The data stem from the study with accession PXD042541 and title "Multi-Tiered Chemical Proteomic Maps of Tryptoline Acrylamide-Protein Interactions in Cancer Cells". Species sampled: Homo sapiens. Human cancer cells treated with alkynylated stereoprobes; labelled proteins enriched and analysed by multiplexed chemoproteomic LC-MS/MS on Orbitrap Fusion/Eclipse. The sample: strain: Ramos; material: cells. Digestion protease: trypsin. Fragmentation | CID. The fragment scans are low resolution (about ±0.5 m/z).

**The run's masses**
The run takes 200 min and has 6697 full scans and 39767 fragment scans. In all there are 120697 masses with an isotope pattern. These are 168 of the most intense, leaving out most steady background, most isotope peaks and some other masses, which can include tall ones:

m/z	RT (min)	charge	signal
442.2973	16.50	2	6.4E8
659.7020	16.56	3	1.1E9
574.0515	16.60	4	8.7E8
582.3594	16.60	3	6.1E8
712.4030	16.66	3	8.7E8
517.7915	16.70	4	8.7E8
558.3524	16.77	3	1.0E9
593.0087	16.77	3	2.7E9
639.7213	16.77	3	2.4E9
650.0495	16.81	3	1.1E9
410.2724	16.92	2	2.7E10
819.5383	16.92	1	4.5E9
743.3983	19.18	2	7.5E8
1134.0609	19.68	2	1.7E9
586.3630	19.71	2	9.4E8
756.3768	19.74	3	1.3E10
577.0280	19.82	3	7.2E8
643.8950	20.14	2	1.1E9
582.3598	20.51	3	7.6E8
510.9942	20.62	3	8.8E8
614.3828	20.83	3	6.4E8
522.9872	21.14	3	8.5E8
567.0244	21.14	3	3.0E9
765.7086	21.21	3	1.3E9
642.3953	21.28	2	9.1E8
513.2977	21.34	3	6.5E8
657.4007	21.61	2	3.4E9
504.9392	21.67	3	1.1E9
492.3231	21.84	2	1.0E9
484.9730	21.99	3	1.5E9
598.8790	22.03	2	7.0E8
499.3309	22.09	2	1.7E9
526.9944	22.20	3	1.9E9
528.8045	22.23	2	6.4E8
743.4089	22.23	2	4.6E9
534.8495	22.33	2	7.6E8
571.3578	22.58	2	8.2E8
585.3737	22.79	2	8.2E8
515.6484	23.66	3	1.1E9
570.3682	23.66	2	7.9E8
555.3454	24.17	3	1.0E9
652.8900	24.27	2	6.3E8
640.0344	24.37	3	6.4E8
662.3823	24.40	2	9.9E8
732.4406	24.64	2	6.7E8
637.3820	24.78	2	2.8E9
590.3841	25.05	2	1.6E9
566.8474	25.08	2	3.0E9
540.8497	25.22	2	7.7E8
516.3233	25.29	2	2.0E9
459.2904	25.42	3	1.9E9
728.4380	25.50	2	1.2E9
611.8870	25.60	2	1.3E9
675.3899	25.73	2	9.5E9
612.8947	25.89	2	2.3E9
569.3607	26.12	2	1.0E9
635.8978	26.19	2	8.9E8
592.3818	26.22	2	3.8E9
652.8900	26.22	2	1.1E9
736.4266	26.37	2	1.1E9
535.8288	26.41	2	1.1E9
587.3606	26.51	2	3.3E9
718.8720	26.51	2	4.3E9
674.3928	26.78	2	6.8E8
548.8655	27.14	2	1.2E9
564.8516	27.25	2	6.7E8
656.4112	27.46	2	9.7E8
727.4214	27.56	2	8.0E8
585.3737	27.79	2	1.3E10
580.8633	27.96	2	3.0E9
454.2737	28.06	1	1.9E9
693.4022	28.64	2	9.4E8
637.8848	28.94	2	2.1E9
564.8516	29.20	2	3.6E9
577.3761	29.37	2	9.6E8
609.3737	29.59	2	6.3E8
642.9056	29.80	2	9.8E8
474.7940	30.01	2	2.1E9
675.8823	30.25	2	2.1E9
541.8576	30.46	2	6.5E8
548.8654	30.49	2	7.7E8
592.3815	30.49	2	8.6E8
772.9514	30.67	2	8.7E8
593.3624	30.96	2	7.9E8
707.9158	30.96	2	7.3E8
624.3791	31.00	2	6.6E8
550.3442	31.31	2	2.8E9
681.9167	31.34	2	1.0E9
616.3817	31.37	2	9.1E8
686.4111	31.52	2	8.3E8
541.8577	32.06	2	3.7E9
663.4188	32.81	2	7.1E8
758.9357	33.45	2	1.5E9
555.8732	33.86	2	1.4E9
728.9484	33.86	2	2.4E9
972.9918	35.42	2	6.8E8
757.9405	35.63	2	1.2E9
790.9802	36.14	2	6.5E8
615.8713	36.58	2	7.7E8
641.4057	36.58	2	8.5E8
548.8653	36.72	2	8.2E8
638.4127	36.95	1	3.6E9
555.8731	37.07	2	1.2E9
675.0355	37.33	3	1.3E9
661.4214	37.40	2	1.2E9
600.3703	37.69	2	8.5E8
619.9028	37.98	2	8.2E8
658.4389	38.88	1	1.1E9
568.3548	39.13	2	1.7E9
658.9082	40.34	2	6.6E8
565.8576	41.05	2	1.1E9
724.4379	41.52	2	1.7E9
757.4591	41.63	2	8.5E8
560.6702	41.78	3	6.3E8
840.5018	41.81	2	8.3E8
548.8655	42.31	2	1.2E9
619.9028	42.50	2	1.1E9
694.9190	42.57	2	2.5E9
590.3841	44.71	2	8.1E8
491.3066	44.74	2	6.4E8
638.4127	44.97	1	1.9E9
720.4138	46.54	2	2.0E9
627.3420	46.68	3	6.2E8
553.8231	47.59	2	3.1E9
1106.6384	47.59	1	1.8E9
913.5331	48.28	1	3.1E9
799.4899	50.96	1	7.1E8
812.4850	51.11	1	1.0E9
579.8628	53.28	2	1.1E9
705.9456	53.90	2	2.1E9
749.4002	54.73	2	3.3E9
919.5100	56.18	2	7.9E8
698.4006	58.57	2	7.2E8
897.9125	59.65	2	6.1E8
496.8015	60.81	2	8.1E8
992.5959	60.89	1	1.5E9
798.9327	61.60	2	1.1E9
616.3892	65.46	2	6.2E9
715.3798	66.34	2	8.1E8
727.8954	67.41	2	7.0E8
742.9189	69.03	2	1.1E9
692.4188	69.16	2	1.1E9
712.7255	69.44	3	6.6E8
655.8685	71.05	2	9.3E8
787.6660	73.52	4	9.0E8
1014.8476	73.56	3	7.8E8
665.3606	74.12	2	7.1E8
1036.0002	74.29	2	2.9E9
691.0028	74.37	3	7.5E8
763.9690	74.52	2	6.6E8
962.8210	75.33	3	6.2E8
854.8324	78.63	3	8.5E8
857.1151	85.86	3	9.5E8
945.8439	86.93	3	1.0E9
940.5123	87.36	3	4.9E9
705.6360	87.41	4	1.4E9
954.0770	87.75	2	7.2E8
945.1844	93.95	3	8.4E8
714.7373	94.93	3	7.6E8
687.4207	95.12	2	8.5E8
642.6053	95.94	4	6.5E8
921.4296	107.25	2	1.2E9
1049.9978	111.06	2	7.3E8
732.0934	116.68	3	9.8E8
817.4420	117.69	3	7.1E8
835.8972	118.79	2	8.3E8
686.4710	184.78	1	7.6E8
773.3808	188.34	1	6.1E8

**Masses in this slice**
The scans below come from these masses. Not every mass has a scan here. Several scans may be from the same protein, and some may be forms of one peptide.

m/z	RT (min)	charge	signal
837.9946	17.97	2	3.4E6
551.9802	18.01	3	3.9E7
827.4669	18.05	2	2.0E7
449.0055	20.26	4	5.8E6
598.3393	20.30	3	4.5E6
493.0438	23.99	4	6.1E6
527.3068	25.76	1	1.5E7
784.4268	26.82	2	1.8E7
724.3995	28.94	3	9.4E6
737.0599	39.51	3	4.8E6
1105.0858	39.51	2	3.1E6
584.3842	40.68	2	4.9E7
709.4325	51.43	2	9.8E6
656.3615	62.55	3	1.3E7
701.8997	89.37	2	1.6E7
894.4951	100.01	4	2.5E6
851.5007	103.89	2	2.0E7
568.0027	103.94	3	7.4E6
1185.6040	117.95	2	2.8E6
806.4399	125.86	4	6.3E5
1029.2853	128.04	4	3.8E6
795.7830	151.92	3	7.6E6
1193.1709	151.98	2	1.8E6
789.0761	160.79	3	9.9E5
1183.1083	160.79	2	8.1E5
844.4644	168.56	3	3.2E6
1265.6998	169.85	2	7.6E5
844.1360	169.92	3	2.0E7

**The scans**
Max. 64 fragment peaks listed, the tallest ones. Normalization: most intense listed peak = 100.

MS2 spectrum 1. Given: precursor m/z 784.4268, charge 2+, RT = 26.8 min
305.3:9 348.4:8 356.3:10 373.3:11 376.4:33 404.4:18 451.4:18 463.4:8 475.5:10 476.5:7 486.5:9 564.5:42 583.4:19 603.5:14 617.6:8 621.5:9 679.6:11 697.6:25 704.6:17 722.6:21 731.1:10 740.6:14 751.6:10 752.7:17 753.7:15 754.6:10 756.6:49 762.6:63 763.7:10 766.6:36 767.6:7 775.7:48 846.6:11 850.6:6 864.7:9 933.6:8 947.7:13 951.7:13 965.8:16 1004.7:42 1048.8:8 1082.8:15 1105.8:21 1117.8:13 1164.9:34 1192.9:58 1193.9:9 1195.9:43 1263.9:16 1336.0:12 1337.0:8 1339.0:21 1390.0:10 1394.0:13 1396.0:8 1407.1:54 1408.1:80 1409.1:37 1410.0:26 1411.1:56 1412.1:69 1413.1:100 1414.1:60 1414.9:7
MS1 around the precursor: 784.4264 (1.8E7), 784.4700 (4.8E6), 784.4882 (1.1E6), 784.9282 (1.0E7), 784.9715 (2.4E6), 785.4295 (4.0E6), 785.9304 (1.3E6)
Ranked matches:
- (tmtpro)-ASGTTAGTMLPTR 99%
From: Isoform 2 of Diacylglycerol kinase zeta (DGKZ, Q13574-1)
Fragment assignments: 373.3 (y3) | 486.5 (y4) | 617.6 (y5) | 846.6 (y8) | 947.7 (y9) | 1048.8 (y10) | 1105.8 (y11) | 1192.9 (y12) | 376.4 (b1) | 463.4 (b2) | 621.5 (b4) | 722.6 (b5) | 850.6 (b7) | 951.7 (b8) | 1082.8 (b9) | 1195.9 (b10) | 1394.0 (b12) | 356.3 (y3-NH3) | 603.5 (b4-H2O) | 704.6 (b5-H2O) | 933.6 (b8-H2O) | 348.4 (a1) | 1193.9 (y12+i)

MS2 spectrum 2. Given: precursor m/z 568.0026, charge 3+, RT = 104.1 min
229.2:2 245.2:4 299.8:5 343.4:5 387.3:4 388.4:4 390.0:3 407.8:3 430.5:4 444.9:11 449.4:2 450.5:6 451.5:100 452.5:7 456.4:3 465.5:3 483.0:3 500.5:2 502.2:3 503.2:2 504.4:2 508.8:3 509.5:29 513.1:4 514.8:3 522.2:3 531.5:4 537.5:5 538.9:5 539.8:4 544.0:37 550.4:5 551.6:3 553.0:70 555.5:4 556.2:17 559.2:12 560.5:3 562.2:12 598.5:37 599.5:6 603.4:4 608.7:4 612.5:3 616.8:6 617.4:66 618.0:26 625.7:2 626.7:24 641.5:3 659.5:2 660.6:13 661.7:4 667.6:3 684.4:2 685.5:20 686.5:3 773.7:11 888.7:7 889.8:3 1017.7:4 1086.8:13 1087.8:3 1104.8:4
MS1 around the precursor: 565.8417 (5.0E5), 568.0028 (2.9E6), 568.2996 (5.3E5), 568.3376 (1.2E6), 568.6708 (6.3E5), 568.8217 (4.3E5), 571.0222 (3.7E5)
Ranked matches:
- (tmtpro)-LIELDESFK(tmtpro) 99%
From: C-myc promoter-binding protein (DENND4A, Q7Z401)
Fragment assignments: 451.5 (y1) | 598.5 (y2) | 299.8 (y2(2+)) | 685.5 (y3) | 343.4 (y3(2+)) | 465.5 (y5(2+)) | 531.5 (b2) | 660.6 (b3) | 773.7 (b4) | 387.3 (b4(2+)) | 888.7 (b5) | 444.9 (b5(2+)) | 1017.7 (b6) | 509.5 (b6(2+)) | 1104.8 (b7) | 553.0 (b7(2+)) | 626.7 (b8(2+)) | 667.6 (y3-H2O) | 1086.8 (b7-H2O) | 544.0 (b7-H2O(2+)) | 617.4 (b8-H2O(2+)) | 562.2 (prec-H2O(3+)) | 452.5 (y1+i) | 599.5 (y2+i) | 661.7 (b3+i) | 686.5 (y3+i) | 889.8 (b5+i) | 1087.8 (b7-H2O+i)

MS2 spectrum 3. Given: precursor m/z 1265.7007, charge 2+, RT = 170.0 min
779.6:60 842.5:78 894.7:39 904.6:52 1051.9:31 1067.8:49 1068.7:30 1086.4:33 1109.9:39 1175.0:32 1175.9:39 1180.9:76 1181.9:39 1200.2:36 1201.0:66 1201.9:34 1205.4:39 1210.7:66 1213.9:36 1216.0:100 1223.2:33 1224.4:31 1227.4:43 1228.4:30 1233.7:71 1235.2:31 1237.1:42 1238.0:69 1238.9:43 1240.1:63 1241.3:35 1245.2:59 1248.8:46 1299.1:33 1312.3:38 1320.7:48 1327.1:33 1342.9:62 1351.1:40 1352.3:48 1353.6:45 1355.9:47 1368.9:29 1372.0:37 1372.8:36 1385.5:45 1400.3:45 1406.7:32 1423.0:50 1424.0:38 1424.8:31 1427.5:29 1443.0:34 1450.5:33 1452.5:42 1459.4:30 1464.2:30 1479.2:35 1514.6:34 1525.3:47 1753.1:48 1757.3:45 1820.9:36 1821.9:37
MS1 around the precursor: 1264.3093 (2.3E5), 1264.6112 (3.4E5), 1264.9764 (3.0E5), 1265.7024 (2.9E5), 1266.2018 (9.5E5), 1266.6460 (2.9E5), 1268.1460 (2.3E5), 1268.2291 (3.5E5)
Ranked matches:
- (tmtpro)-VENGAEYILETIDSLQK(tmtpro) 90%
From: SH2B adapter protein 2 (SH2B2, O14492)
Fragment assignments: 779.6 (y4) | 894.7 (y5) | 1238.0 (y8) | 1351.1 (y9) | 1464.2 (y10) | 904.6 (b6) | 1067.8 (b7) | 1180.9 (b8) | 1423.0 (b10) | 1068.7 (b7+i) | 1181.9 (b8+i) | 1238.9 (y8+i) | 1424.0 (b10+i)

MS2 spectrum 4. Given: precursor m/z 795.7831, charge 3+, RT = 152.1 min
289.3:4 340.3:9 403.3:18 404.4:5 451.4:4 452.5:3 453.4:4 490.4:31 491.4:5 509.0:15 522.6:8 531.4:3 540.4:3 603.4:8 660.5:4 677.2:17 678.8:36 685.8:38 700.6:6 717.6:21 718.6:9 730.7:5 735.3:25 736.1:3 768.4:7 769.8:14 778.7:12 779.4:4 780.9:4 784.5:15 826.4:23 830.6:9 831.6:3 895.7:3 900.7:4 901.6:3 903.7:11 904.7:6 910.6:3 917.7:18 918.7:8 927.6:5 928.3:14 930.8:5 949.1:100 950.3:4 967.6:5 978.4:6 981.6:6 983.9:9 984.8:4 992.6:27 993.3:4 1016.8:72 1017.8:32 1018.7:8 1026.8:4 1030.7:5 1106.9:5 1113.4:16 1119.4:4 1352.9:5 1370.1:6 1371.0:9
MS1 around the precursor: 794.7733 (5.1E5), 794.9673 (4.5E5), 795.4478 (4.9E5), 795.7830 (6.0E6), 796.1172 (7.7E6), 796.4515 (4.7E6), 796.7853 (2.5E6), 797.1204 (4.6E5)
Ranked matches:
- (tmtpro)-IIEENIPELLSLNLSNNR 99%
From: Nuclear RNA export factor 1 (NXF1, Q9UBU9)
Fragment assignments: 289.3 (y2) | 403.3 (y3) | 490.4 (y4) | 603.4 (y5) | 717.6 (y6) | 830.6 (y7) | 917.7 (y8) | 1030.7 (y9) | 685.8 (y12(2+)) | 928.3 (y16(2+)) | 660.5 (b3) | 903.7 (b5) | 1016.8 (b6) | 509.0 (b6(2+)) | 678.8 (b9(2+)) | 735.3 (b10(2+)) | 778.7 (b11(2+)) | 992.6 (b15(2+)) | 700.6 (y6-NH3) | 900.7 (y8-NH3) | 1352.9 (y12-NH3) | 769.8 (b11-H2O(2+)) | 826.4 (b12-H2O(2+)) | 404.4 (y3+i) | 491.4 (y4+i) | 718.6 (y6+i) | 831.6 (y7+i) | 904.7 (b5+i) | 918.7 (y8+i) | 1017.8 (b6+i)

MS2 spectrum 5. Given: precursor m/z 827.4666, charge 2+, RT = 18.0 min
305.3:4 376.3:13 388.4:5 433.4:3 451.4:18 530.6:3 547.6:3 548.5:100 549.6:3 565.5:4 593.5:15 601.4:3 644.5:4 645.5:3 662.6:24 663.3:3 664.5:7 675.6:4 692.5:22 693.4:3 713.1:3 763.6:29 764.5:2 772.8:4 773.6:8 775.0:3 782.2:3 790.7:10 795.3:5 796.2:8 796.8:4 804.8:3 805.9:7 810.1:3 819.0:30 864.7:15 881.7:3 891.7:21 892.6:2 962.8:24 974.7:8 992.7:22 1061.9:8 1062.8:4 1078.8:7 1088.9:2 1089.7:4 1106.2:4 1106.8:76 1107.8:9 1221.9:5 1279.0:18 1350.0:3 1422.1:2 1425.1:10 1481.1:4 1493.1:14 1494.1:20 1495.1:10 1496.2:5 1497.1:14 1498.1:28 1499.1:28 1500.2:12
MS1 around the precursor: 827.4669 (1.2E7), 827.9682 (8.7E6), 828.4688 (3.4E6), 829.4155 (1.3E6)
Ranked matches:
- (tmtpro)-AGC(cam)VATQNPK(tmtpro) 99%
From: C-myc promoter-binding protein (DENND4A, Q7Z401)
Fragment assignments: 451.4 (y1) | 548.5 (y2) | 662.6 (y3) | 790.7 (y4) | 891.7 (y5) | 962.8 (y6) | 1061.9 (y7) | 1221.9 (y8) | 1279.0 (y9) | 376.3 (b1) | 433.4 (b2) | 593.5 (b3) | 692.5 (b4) | 763.6 (b5) | 864.7 (b6) | 992.7 (b7) | 1106.8 (b8) | 530.6 (y2-H2O) | 644.5 (y3-H2O) | 773.6 (y4-NH3) | 675.6 (b4-NH3) | 974.7 (b7-H2O) | 1089.7 (b8-NH3) | 565.5 (a3) | 664.5 (a4) | 1078.8 (a8) | 549.6 (y2+i) | 693.4 (b4+i) | 764.5 (b5+i) | 892.6 (y5+i) | 1062.8 (y7+i) | 1107.8 (b8+i)

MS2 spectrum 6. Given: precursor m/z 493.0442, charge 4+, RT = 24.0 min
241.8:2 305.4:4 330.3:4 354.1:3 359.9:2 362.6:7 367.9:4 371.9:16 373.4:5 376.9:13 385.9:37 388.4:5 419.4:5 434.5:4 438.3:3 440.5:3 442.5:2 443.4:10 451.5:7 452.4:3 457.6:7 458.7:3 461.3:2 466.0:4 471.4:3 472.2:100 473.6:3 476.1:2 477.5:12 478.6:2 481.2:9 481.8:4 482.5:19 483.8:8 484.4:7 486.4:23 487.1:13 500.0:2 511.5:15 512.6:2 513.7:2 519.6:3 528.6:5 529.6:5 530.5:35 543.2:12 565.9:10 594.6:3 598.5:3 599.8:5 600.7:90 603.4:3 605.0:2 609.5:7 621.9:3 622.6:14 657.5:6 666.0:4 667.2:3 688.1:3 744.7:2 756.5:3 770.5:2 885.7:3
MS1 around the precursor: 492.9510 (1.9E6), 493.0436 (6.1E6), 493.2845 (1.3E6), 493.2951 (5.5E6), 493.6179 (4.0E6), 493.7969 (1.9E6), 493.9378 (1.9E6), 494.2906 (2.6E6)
Ranked matches:
- STRPNTLDIGK(tmtpro)PPLR 99%
From: C-myc promoter-binding protein (DENND4A, Q7Z401)
Fragment assignments: 482.5 (y4) | 486.4 (y6(2+)) | 543.2 (y7(2+)) | 600.7 (y8(2+)) | 472.2 (y10(3+)) | 770.5 (b7) | 385.9 (b7(2+)) | 443.4 (b8(2+)) | 376.9 (b7-H2O(2+))

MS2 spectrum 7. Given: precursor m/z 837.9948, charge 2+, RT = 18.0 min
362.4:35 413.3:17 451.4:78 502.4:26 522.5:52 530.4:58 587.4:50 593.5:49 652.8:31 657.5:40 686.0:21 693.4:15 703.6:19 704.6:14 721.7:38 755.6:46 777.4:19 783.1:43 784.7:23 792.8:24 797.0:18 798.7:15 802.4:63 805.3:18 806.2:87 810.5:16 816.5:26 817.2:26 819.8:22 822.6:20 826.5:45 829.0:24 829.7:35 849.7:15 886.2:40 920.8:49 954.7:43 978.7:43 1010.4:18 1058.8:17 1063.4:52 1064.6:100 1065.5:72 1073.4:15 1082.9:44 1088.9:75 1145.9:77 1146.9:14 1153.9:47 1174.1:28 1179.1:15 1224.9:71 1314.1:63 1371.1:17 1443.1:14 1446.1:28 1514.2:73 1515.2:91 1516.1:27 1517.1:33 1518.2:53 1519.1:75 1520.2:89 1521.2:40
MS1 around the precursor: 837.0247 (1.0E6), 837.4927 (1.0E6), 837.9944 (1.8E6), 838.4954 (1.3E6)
Ranked matches:
- (tmtpro)-GPAGPAAQQAAK(tmtpro) 99%
From: Trinucleotide repeat-containing gene 18 protein (TNRC18, O15417)
Fragment assignments: 451.4 (y1) | 522.5 (y2) | 593.5 (y3) | 721.7 (y4) | 849.7 (y5) | 920.8 (y6) | 1088.9 (y8) | 1145.9 (y9) | 1314.1 (y11) | 657.5 (y11(2+)) | 362.4 (b1) | 530.4 (b3) | 587.4 (b4) | 755.6 (b6) | 826.5 (b7) | 954.7 (b8) | 1082.9 (b9) | 1153.9 (b10) | 1224.9 (b11) | 703.6 (y4-H2O) | 502.4 (a3) | 798.7 (a7) | 829.0 (prec-H2O(2+)) | 1146.9 (y9+i)

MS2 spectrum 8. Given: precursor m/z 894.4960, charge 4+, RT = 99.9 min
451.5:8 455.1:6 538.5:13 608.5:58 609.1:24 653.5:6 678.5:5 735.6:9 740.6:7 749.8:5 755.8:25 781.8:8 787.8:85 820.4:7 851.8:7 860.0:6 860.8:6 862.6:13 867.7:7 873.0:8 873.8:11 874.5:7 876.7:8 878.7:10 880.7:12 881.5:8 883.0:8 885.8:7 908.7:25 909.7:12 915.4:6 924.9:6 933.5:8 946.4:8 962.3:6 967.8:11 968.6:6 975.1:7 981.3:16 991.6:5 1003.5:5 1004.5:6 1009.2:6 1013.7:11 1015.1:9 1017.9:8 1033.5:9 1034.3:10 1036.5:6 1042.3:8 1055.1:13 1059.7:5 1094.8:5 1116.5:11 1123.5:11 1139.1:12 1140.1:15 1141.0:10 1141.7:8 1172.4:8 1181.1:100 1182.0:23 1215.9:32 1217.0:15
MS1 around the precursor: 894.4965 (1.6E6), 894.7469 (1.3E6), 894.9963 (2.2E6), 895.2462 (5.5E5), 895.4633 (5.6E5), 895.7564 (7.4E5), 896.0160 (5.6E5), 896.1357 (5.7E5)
Ranked matches:
- (tmtpro)-IDENDVSK(tmtpro)PLQIFHDPPLPASDSK(tmtpro) 99%
From: Mediator of RNA polymerase II transcription subunit 14 (MED14, O60244)
Fragment assignments: 451.5 (y1) | 538.5 (y2) | 653.5 (y3) | 740.6 (y4) | 908.7 (y6) | 455.1 (y6(2+)) | 1215.9 (y9) | 608.5 (y9(2+)) | 1033.5 (y16(2+)) | 1015.1 (y22(3+)) | 755.8 (b8(2+)) | 860.8 (b10(2+)) | 981.3 (b12(2+)) | 1055.1 (b13(2+)) | 1123.5 (b14(2+)) | 1181.1 (b15(2+)) | 787.8 (b15(3+)) | 1013.7 (b22(3+)) | 874.5 (b5-NH3) | 1059.7 (b7-H2O) | 909.7 (y6+i) | 1217.0 (y9+i)

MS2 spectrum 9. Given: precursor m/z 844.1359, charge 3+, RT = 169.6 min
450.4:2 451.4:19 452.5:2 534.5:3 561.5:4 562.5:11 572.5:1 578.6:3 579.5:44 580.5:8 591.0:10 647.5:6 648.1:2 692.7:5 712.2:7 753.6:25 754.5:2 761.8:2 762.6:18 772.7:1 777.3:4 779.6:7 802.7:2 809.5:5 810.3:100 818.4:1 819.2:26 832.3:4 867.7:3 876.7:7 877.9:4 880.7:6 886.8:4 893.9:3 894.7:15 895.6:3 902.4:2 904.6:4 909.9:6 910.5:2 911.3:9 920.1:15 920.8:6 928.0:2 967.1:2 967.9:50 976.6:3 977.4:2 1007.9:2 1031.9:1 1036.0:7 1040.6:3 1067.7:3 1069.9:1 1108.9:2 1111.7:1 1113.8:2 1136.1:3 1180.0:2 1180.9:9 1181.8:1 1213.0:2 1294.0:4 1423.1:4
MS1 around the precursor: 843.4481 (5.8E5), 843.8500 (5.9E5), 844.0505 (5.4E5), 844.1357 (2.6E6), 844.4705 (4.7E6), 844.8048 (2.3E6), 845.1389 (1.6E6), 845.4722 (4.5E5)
Same neutral mass as scan 3, at another charge and at about the same time. The peaks in common include that scan's b6, b7, b8, b10, y4 and y5.
Ranked matches:
- (tmtpro)-VENGAEYILETIDSLQK(tmtpro) 99%
From: SH2B adapter protein 2 (SH2B2, O14492)
Fragment assignments: 451.4 (y1) | 579.5 (y2) | 692.7 (y3) | 779.6 (y4) | 894.7 (y5) | 1108.9 (y7) | 904.6 (b6) | 1067.7 (b7) | 1180.9 (b8) | 591.0 (b8(2+)) | 1294.0 (b9) | 1423.1 (b10) | 712.2 (b10(2+)) | 819.2 (b12(2+)) | 920.1 (b14(2+)) | 976.6 (b15(2+)) | 561.5 (y2-H2O) | 562.5 (y2-NH3) | 753.6 (b11-H2O(2+)) | 810.3 (b12-H2O(2+)) | 867.7 (b13-H2O(2+)) | 911.3 (b14-H2O(2+)) | 967.9 (b15-H2O(2+)) | 762.6 (b11(2+) or y4-NH3) | 452.5 (y1+i) | 580.5 (y2+i) | 895.6 (y5+i) | 1181.8 (b8+i)

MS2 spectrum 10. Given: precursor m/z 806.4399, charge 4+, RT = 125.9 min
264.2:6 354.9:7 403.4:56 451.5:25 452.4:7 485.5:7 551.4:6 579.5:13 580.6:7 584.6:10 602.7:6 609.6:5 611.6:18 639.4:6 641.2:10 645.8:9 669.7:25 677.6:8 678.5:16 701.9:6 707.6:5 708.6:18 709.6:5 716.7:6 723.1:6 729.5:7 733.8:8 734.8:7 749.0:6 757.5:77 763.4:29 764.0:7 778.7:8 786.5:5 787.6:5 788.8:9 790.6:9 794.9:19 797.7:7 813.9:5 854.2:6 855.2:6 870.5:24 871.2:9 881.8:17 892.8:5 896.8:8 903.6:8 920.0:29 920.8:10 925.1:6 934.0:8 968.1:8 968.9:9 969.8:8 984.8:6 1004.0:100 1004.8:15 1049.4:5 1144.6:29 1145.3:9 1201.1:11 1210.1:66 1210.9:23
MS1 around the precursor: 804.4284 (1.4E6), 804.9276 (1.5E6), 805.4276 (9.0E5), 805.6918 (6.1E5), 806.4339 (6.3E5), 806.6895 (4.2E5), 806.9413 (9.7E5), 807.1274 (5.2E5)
Ranked matches:
- (tmtpro)-LDGHELPPPIAFDVEAPTTLPPC(cam)K(tmtpro) 90%
From: Nuclear RNA export factor 1 (NXF1, Q9UBU9)
Fragment assignments: 451.5 (y1) | 611.6 (y2) | 708.6 (y3) | 354.9 (y3(2+)) | 403.4 (y4(2+)) | 609.6 (y8(2+)) | 485.5 (b6(2+)) | 723.1 (b11(2+)) | 854.2 (b13(2+)) | 903.6 (b14(2+)) | 968.1 (b15(2+)) | 1004.0 (b16(2+)) | 1210.1 (b20(2+)) | 452.4 (y1+i)

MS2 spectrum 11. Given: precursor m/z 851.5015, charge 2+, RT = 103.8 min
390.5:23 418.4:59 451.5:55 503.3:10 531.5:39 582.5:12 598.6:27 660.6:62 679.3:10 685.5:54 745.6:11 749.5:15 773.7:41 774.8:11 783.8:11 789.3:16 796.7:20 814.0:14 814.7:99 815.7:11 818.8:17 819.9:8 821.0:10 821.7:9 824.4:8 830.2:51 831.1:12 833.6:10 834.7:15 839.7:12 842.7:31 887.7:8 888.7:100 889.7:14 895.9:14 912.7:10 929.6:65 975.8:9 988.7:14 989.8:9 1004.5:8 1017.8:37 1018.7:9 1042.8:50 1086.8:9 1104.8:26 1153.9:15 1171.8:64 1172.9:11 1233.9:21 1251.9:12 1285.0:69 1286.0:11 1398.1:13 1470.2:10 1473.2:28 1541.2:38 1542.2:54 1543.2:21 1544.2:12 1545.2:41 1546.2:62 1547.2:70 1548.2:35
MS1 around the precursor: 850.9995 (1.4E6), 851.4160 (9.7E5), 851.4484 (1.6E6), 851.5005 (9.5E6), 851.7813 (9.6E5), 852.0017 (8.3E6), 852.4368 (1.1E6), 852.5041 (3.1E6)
Same neutral mass as scan 2, at another charge and at about the same time. Recurring here: scan 2's b3, b4, b5, b6, b7, y1, y2 and y3.
Ranked matches:
- (tmtpro)-LIELDESFK(tmtpro) 99%
From: C-myc promoter-binding protein (DENND4A, Q7Z401)
Fragment assignments: 451.5 (y1) | 598.6 (y2) | 685.5 (y3) | 814.7 (y4) | 929.6 (y5) | 1042.8 (y6) | 1171.8 (y7) | 1285.0 (y8) | 418.4 (b1) | 531.5 (b2) | 660.6 (b3) | 773.7 (b4) | 888.7 (b5) | 1017.8 (b6) | 1104.8 (b7) | 1251.9 (b8) | 796.7 (y4-H2O) | 912.7 (y5-NH3) | 1086.8 (b7-H2O) | 1233.9 (b8-H2O) | 390.5 (a1) | 842.7 (prec-H2O(2+)) | 774.8 (b4+i) | 815.7 (y4+i) | 889.7 (b5+i) | 1018.7 (b6+i) | 1172.9 (y7+i) | 1286.0 (y8+i)

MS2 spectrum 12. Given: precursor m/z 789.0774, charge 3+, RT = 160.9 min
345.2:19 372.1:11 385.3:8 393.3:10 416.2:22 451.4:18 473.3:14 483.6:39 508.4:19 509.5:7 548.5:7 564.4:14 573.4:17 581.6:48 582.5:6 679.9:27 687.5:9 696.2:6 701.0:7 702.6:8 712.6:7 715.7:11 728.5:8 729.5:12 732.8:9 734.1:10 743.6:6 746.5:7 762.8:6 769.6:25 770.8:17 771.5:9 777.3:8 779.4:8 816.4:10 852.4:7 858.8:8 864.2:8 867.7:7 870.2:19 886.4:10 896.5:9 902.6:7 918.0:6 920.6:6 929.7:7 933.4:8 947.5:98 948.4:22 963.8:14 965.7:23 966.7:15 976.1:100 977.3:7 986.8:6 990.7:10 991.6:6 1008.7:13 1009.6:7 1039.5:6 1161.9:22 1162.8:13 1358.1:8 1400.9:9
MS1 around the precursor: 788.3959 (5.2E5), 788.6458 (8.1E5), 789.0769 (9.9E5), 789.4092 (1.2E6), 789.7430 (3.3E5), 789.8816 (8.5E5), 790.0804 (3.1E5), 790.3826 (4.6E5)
Ranked matches:
- (ac)-MNGAGPGPAAAAPVPVPVPVPDWR 90%
From: SH2B adapter protein 2 (SH2B2, O14492)
Fragment assignments: 573.4 (y4) | 769.6 (y6) | 385.3 (y6(2+)) | 965.7 (y8) | 483.6 (y8(2+)) | 1161.9 (y10) | 581.6 (y10(2+)) | 1358.1 (y12) | 679.9 (y12(2+)) | 870.2 (y17(2+)) | 947.5 (y19(2+)) | 345.2 (b3) | 416.2 (b4) | 473.3 (b5) | 1008.7 (b12) | 1400.9 (b16) | 701.0 (b16(2+)) | 920.6 (b11-NH3) | 990.7 (b12-H2O) | 966.7 (y8+i) | 1009.6 (b12+i) | 1162.8 (y10+i)

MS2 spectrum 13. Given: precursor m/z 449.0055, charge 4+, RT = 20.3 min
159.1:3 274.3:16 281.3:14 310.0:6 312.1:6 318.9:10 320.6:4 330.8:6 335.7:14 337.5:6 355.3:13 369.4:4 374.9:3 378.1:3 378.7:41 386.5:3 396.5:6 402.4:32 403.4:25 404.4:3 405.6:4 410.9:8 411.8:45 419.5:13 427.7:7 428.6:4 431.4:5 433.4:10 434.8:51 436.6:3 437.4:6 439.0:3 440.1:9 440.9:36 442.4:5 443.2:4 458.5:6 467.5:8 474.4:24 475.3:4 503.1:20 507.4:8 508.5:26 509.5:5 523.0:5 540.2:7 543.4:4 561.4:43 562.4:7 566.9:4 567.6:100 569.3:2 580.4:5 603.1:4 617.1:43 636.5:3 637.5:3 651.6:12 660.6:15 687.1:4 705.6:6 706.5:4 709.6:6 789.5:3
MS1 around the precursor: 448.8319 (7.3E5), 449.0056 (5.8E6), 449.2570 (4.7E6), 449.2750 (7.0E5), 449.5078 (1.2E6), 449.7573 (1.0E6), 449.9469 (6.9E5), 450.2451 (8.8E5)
Ranked matches:
- (tmtpro)-HLQHLAEVSAEVR 99%
From: Outer kinetochore KNL1 complex subunit ZWINT (ZWINT, O95229)
Fragment assignments: 274.3 (y2) | 403.4 (y3) | 474.4 (y4) | 561.4 (y5) | 281.3 (y5(2+)) | 330.8 (y6(2+)) | 789.5 (y7) | 442.4 (b1) | 410.9 (b4(2+)) | 467.5 (b5(2+)) | 503.1 (b6(2+)) | 335.7 (b6(3+)) | 567.6 (b7(2+)) | 378.7 (b7(3+)) | 617.1 (b8(2+)) | 411.8 (b8(3+)) | 440.9 (b9(3+)) | 507.4 (b11(3+)) | 543.4 (y5-H2O) | 651.6 (b9-H2O(2+)) | 660.6 (b9(2+) or y6) | 404.4 (y3+i) | 475.3 (y4+i) | 562.4 (y5+i)

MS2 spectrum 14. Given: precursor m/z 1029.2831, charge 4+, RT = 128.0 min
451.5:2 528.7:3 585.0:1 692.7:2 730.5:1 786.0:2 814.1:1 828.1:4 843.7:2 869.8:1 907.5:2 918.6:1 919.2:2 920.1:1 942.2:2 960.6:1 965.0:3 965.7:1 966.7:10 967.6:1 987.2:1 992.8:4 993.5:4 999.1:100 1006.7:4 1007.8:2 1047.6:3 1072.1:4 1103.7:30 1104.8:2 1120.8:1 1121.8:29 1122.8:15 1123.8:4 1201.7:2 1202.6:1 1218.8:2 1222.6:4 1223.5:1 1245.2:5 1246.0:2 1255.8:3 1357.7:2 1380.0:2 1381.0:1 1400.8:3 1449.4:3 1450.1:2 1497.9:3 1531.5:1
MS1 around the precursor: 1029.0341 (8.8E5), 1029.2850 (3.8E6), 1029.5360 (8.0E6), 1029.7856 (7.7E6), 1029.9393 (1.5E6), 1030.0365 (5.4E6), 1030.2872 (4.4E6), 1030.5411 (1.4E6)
Ranked matches:
- (tmtpro)-YFDLYDPPPDVSC(cam)VDVDTNTISQIGDK(tmtpro)K(tmtpro) 90%
From: C-myc promoter-binding protein (DENND4A, Q7Z401)
Fragment assignments: 528.7 (y4(2+)) | 692.7 (y7(2+)) | 965.0 (y12(2+)) | 1006.7 (b5) | 1121.8 (b6) | 1103.7 (b6-H2O) | 1007.8 (b5+i) | 1104.8 (b6-H2O+i) | 1122.8 (b6+i)

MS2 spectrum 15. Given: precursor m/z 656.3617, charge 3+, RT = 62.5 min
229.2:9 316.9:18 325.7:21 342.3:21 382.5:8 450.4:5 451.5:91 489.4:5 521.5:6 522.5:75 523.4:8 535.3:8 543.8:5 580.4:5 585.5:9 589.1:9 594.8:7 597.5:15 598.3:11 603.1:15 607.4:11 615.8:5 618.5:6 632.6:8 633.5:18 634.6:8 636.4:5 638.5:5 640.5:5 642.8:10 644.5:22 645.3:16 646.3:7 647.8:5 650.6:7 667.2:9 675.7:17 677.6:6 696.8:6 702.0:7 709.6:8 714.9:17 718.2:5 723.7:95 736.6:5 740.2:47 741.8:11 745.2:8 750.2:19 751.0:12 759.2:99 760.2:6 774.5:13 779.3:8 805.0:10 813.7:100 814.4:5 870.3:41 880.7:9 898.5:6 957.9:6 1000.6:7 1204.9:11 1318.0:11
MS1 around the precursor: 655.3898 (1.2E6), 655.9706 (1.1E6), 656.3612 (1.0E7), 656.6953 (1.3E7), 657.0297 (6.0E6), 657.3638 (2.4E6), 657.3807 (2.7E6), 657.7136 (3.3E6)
Ranked matches:
- NNLFERPEGFLQAK(tmtpro) 99%
From: C-myc promoter-binding protein (DENND4A, Q7Z401)
Fragment assignments: 451.5 (y1) | 522.5 (y2) | 382.5 (y4(2+)) | 597.5 (y8(2+)) | 675.7 (y9(2+)) | 740.2 (y10(2+)) | 813.7 (y11(2+)) | 870.3 (y12(2+)) | 229.2 (b2) | 342.3 (b3) | 489.4 (b4) | 618.5 (b5) | 774.5 (b6) | 1000.6 (b8) | 1204.9 (b10) | 603.1 (b10(2+)) | 1318.0 (b11) | 723.7 (b12(2+)) | 759.2 (b13(2+)) | 632.6 (y3-H2O) | 633.5 (y3-NH3) | 750.2 (b13-H2O(2+)) | 523.4 (y2+i) | 634.6 (y3-NH3+i)

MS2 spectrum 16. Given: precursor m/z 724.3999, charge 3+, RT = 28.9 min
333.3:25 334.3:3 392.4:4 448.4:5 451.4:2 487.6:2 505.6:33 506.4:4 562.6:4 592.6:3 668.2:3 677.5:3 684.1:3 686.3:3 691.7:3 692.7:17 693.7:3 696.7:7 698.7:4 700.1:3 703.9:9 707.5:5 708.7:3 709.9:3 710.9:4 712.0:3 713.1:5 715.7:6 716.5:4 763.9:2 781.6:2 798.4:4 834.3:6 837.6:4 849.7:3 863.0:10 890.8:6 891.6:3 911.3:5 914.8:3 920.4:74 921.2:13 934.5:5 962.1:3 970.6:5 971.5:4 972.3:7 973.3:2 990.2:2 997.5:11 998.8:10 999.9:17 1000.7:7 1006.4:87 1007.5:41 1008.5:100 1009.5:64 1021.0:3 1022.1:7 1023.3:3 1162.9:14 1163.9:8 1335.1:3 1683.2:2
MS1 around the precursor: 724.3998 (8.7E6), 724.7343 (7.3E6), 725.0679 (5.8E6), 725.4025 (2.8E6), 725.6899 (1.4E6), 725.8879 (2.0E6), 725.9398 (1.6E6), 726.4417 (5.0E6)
Ranked matches:
- (tmtpro)-SISTSGPLDK(tmtpro)EDTGR 99%
From: C-myc promoter-binding protein (DENND4A, Q7Z401)
Fragment assignments: 333.3 (y3) | 448.4 (y4) | 668.2 (y9(2+)) | 696.7 (y10(2+)) | 834.3 (y13(2+)) | 890.8 (y14(2+)) | 392.4 (b1) | 592.6 (b3) | 837.6 (b6) | 934.5 (b7) | 1162.9 (b9) | 920.4 (b12(2+)) | 970.6 (b13(2+)) | 505.6 (b2 or y6(2+)) | 1163.9 (b9+i)

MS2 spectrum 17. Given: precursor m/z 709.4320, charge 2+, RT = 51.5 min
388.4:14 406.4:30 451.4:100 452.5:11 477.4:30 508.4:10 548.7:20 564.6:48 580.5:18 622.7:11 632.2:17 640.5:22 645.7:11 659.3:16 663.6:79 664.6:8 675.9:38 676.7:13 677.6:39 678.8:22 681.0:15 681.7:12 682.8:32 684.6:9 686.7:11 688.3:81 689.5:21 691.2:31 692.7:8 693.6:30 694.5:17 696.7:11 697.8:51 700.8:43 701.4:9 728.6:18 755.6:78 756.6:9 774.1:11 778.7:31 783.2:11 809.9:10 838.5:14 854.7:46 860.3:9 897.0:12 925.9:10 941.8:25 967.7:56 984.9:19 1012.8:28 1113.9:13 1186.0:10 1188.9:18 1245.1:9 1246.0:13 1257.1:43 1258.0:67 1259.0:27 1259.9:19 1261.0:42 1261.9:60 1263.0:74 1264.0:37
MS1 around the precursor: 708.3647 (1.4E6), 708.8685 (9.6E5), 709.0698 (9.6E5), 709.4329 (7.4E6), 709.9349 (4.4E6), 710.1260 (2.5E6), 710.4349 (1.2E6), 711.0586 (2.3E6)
Ranked matches:
- (tmtpro)-TAYDVLK(tmtpro) 99%
From: C-myc promoter-binding protein (DENND4A, Q7Z401)
Fragment assignments: 451.4 (y1) | 564.6 (y2) | 663.6 (y3) | 778.7 (y4) | 941.8 (y5) | 1012.8 (y6) | 406.4 (b1) | 477.4 (b2) | 640.5 (b3) | 755.6 (b4) | 854.7 (b5) | 967.7 (b6) | 645.7 (y3-H2O) | 700.8 (prec-H2O(2+)) | 452.5 (y1+i) | 664.6 (y3+i) | 756.6 (b4+i)

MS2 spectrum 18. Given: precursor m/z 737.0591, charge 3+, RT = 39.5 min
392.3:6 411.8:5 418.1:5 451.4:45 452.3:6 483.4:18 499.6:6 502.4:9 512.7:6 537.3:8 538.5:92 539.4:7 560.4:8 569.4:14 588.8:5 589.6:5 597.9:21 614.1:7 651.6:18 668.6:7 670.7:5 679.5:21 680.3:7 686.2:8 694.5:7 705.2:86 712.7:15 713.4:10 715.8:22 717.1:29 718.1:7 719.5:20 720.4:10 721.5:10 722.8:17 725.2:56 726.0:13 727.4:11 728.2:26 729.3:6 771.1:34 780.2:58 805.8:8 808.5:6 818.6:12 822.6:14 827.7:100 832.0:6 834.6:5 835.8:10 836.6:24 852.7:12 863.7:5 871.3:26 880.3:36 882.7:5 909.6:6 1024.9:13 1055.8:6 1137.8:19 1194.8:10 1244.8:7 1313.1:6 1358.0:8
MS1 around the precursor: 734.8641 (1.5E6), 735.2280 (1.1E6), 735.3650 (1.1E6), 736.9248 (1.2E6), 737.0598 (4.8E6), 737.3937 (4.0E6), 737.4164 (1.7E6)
Ranked matches:
- (tmtpro)-SSTGGQSDLGYNSLSK(tmtpro) 99%
From: a variant or close relative of C-myc promoter-binding protein (DENND4A, Q7Z401)
Fragment assignments: 538.5 (y2) | 651.6 (y3) | 852.7 (y5) | 392.3 (b1) | 822.6 (b6) | 1137.8 (b9) | 569.4 (b9(2+)) | 1194.8 (b10) | 597.9 (b10(2+)) | 679.5 (b11(2+)) | 780.2 (b13(2+)) | 836.6 (b14(2+)) | 880.3 (b15(2+)) | 834.6 (y5-H2O) | 1055.8 (y7-NH3) | 560.4 (b9-H2O(2+)) | 771.1 (b13-H2O(2+)) | 827.7 (b14-H2O(2+)) | 871.3 (b15-H2O(2+)) | 451.4 (y1 or a2) | 539.4 (y2+i)

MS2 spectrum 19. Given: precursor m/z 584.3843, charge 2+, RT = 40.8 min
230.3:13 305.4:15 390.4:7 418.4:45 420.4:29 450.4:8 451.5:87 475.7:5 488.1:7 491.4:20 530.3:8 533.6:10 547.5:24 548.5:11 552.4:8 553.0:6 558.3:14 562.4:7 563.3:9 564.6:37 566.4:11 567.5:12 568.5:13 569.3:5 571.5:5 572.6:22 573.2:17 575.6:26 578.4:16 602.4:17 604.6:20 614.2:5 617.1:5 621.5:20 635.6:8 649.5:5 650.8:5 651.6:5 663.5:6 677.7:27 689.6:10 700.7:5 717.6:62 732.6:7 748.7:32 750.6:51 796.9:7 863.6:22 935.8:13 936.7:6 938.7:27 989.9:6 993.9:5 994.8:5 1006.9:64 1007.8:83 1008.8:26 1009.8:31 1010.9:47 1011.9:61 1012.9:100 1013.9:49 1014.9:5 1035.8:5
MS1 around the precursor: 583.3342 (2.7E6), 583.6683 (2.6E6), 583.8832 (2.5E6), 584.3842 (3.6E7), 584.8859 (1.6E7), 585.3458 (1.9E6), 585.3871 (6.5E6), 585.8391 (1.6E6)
Ranked matches: none found

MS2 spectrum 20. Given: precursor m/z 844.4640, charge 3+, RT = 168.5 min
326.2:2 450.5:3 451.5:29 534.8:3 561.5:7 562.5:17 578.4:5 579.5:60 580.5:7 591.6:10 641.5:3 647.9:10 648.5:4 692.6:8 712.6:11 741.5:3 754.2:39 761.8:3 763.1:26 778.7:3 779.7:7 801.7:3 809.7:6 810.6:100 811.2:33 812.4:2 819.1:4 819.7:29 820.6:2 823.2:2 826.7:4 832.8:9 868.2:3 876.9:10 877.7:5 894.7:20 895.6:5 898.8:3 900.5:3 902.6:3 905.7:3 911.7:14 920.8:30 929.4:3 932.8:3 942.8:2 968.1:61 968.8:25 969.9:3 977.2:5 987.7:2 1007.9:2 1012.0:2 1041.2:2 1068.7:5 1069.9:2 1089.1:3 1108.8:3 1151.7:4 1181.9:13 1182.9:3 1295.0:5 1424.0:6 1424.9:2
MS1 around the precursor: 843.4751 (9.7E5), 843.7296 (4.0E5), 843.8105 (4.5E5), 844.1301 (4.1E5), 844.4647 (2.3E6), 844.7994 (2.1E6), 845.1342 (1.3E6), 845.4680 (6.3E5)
Against scan 9, this peptide measures about 0.98 Da heavier. Recurring here: that scan's b10(2+), b12(2+), y1, y2, y3, y4, y5 and y7.
Ranked matches:
- (tmtpro)-VEN(deam)GAEYILETIDSLQK(tmtpro) 95%
From: SH2B adapter protein 2 (SH2B2, O14492)
Fragment assignments: 451.5 (y1) | 579.5 (y2) | 692.6 (y3) | 779.7 (y4) | 894.7 (y5) | 1007.9 (y6) | 1108.8 (y7) | 942.8 (y14(2+)) | 648.5 (b3) | 1068.7 (b7) | 1181.9 (b8) | 591.6 (b8(2+)) | 647.9 (b9(2+)) | 712.6 (b10(2+)) | 763.1 (b11(2+)) | 819.7 (b12(2+)) | 876.9 (b13(2+)) | 920.8 (b14(2+)) | 977.2 (b15(2+)) | 1041.2 (b16(2+)) | 561.5 (y2-H2O) | 562.5 (y2-NH3) | 754.2 (b11-H2O(2+)) | 810.6 (b12-H2O(2+)) | 868.2 (b13-H2O(2+)) | 911.7 (b14-H2O(2+)) | 968.1 (b15-H2O(2+)) | 580.5 (y2+i) | 895.6 (y5+i) | 1069.9 (b7+i) | 1182.9 (b8+i)

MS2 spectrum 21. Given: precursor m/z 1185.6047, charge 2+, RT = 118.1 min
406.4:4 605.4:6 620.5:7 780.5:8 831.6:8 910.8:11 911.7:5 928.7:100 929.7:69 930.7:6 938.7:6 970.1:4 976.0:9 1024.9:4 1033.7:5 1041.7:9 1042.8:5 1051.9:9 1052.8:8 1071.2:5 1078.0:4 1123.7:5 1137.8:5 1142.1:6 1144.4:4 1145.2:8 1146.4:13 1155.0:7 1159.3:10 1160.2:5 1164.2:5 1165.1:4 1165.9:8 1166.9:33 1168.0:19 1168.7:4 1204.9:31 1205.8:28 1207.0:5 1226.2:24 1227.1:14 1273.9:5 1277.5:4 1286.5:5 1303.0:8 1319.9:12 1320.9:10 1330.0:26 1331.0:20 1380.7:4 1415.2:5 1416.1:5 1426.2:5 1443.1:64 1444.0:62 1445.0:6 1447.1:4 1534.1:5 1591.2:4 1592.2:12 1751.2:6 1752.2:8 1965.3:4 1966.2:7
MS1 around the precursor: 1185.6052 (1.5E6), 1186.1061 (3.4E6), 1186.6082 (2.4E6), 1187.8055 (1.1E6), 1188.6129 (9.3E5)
Ranked matches:
- (tmtpro)-TTLC(cam)GTLDYLPPEMIEGR 99%
From: Aurora kinase A (AURKA, O14965)
Fragment assignments: 831.6 (y7) | 928.7 (y8) | 1041.7 (y9) | 1204.9 (y10) | 1319.9 (y11) | 1534.1 (y13) | 1591.2 (y14) | 1751.2 (y15) | 1965.3 (y17) | 406.4 (b1) | 780.5 (b4) | 938.7 (b6) | 1051.9 (b7) | 1166.9 (b8) | 1330.0 (b9) | 1443.1 (b10) | 1024.9 (y9-NH3) | 1033.7 (b7-H2O) | 910.8 (a6) | 929.7 (y8+i) | 1042.8 (y9+i) | 1052.8 (b7+i) | 1168.0 (b8+i) | 1205.8 (y10+i) | 1320.9 (y11+i) | 1331.0 (b9+i) | 1444.0 (b10+i)

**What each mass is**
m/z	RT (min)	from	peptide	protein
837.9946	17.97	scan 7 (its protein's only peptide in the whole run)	(tmtpro)-GPAGPAAQQAAK(tmtpro)	TNRC18 (rests on one peptide)
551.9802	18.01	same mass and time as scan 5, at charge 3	(tmtpro)-AGC(cam)VATQNPK(tmtpro)	DENND4A
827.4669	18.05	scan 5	(tmtpro)-AGC(cam)VATQNPK(tmtpro)	DENND4A
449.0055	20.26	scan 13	(tmtpro)-HLQHLAEVSAEVR	ZWINT
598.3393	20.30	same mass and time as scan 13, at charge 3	(tmtpro)-HLQHLAEVSAEVR	ZWINT
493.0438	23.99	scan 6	STRPNTLDIGK(tmtpro)PPLR	DENND4A
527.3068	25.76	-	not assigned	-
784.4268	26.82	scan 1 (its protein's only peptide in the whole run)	(tmtpro)-ASGTTAGTMLPTR	DGKZ (rests on one peptide)
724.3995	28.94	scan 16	(tmtpro)-SISTSGPLDK(tmtpro)EDTGR	DENND4A
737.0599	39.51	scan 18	(tmtpro)-SSTGGQSDLGYNSLSK(tmtpro)	a variant or close relative of DENND4A
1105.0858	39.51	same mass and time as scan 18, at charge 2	(tmtpro)-SSTGGQSDLGYNSLSK(tmtpro)	a variant or close relative of DENND4A
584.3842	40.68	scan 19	not assigned	-
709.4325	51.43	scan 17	(tmtpro)-TAYDVLK(tmtpro)	DENND4A
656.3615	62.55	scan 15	NNLFERPEGFLQAK(tmtpro)	DENND4A
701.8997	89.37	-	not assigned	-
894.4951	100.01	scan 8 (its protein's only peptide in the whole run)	(tmtpro)-IDENDVSK(tmtpro)PLQIFHDPPLPASDSK(tmtpro)	MED14 (rests on one peptide)
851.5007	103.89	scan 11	(tmtpro)-LIELDESFK(tmtpro)	DENND4A
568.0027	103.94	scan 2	(tmtpro)-LIELDESFK(tmtpro)	DENND4A
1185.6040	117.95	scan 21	(tmtpro)-TTLC(cam)GTLDYLPPEMIEGR	AURKA
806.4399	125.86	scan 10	(tmtpro)-LDGHELPPPIAFDVEAPTTLPPC(cam)K(tmtpro)	NXF1
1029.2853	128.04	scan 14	(tmtpro)-YFDLYDPPPDVSC(cam)VDVDTNTISQIGDK(tmtpro)K(tmtpro)	DENND4A
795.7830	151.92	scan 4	(tmtpro)-IIEENIPELLSLNLSNNR	NXF1
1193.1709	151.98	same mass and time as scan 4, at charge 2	(tmtpro)-IIEENIPELLSLNLSNNR	NXF1
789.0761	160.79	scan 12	(ac)-MNGAGPGPAAAAPVPVPVPVPDWR	SH2B2
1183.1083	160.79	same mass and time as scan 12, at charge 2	(ac)-MNGAGPGPAAAAPVPVPVPVPDWR	SH2B2
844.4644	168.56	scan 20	(tmtpro)-VEN(deam)GAEYILETIDSLQK(tmtpro)	SH2B2
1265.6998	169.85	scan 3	(tmtpro)-VENGAEYILETIDSLQK(tmtpro)	SH2B2
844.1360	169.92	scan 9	(tmtpro)-VENGAEYILETIDSLQK(tmtpro)	SH2B2

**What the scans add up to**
- Scans 2, 5, 6, 11, 14, 15, 16, 17 and 18: 8 peptides of C-myc promoter-binding protein (DENND4A, Q7Z401) or of its close relatives.
- Scans 3, 9, 12 and 20: 2 peptides of SH2B adapter protein 2 (SH2B2, O14492). These scans cover residues 1-24 and 278-294 of its 632 residues.
- Scans 4 and 10: 2 peptides of Nuclear RNA export factor 1 (NXF1, Q9UBU9). These scans cover residues 259-276 and 351-374 of its 619 residues.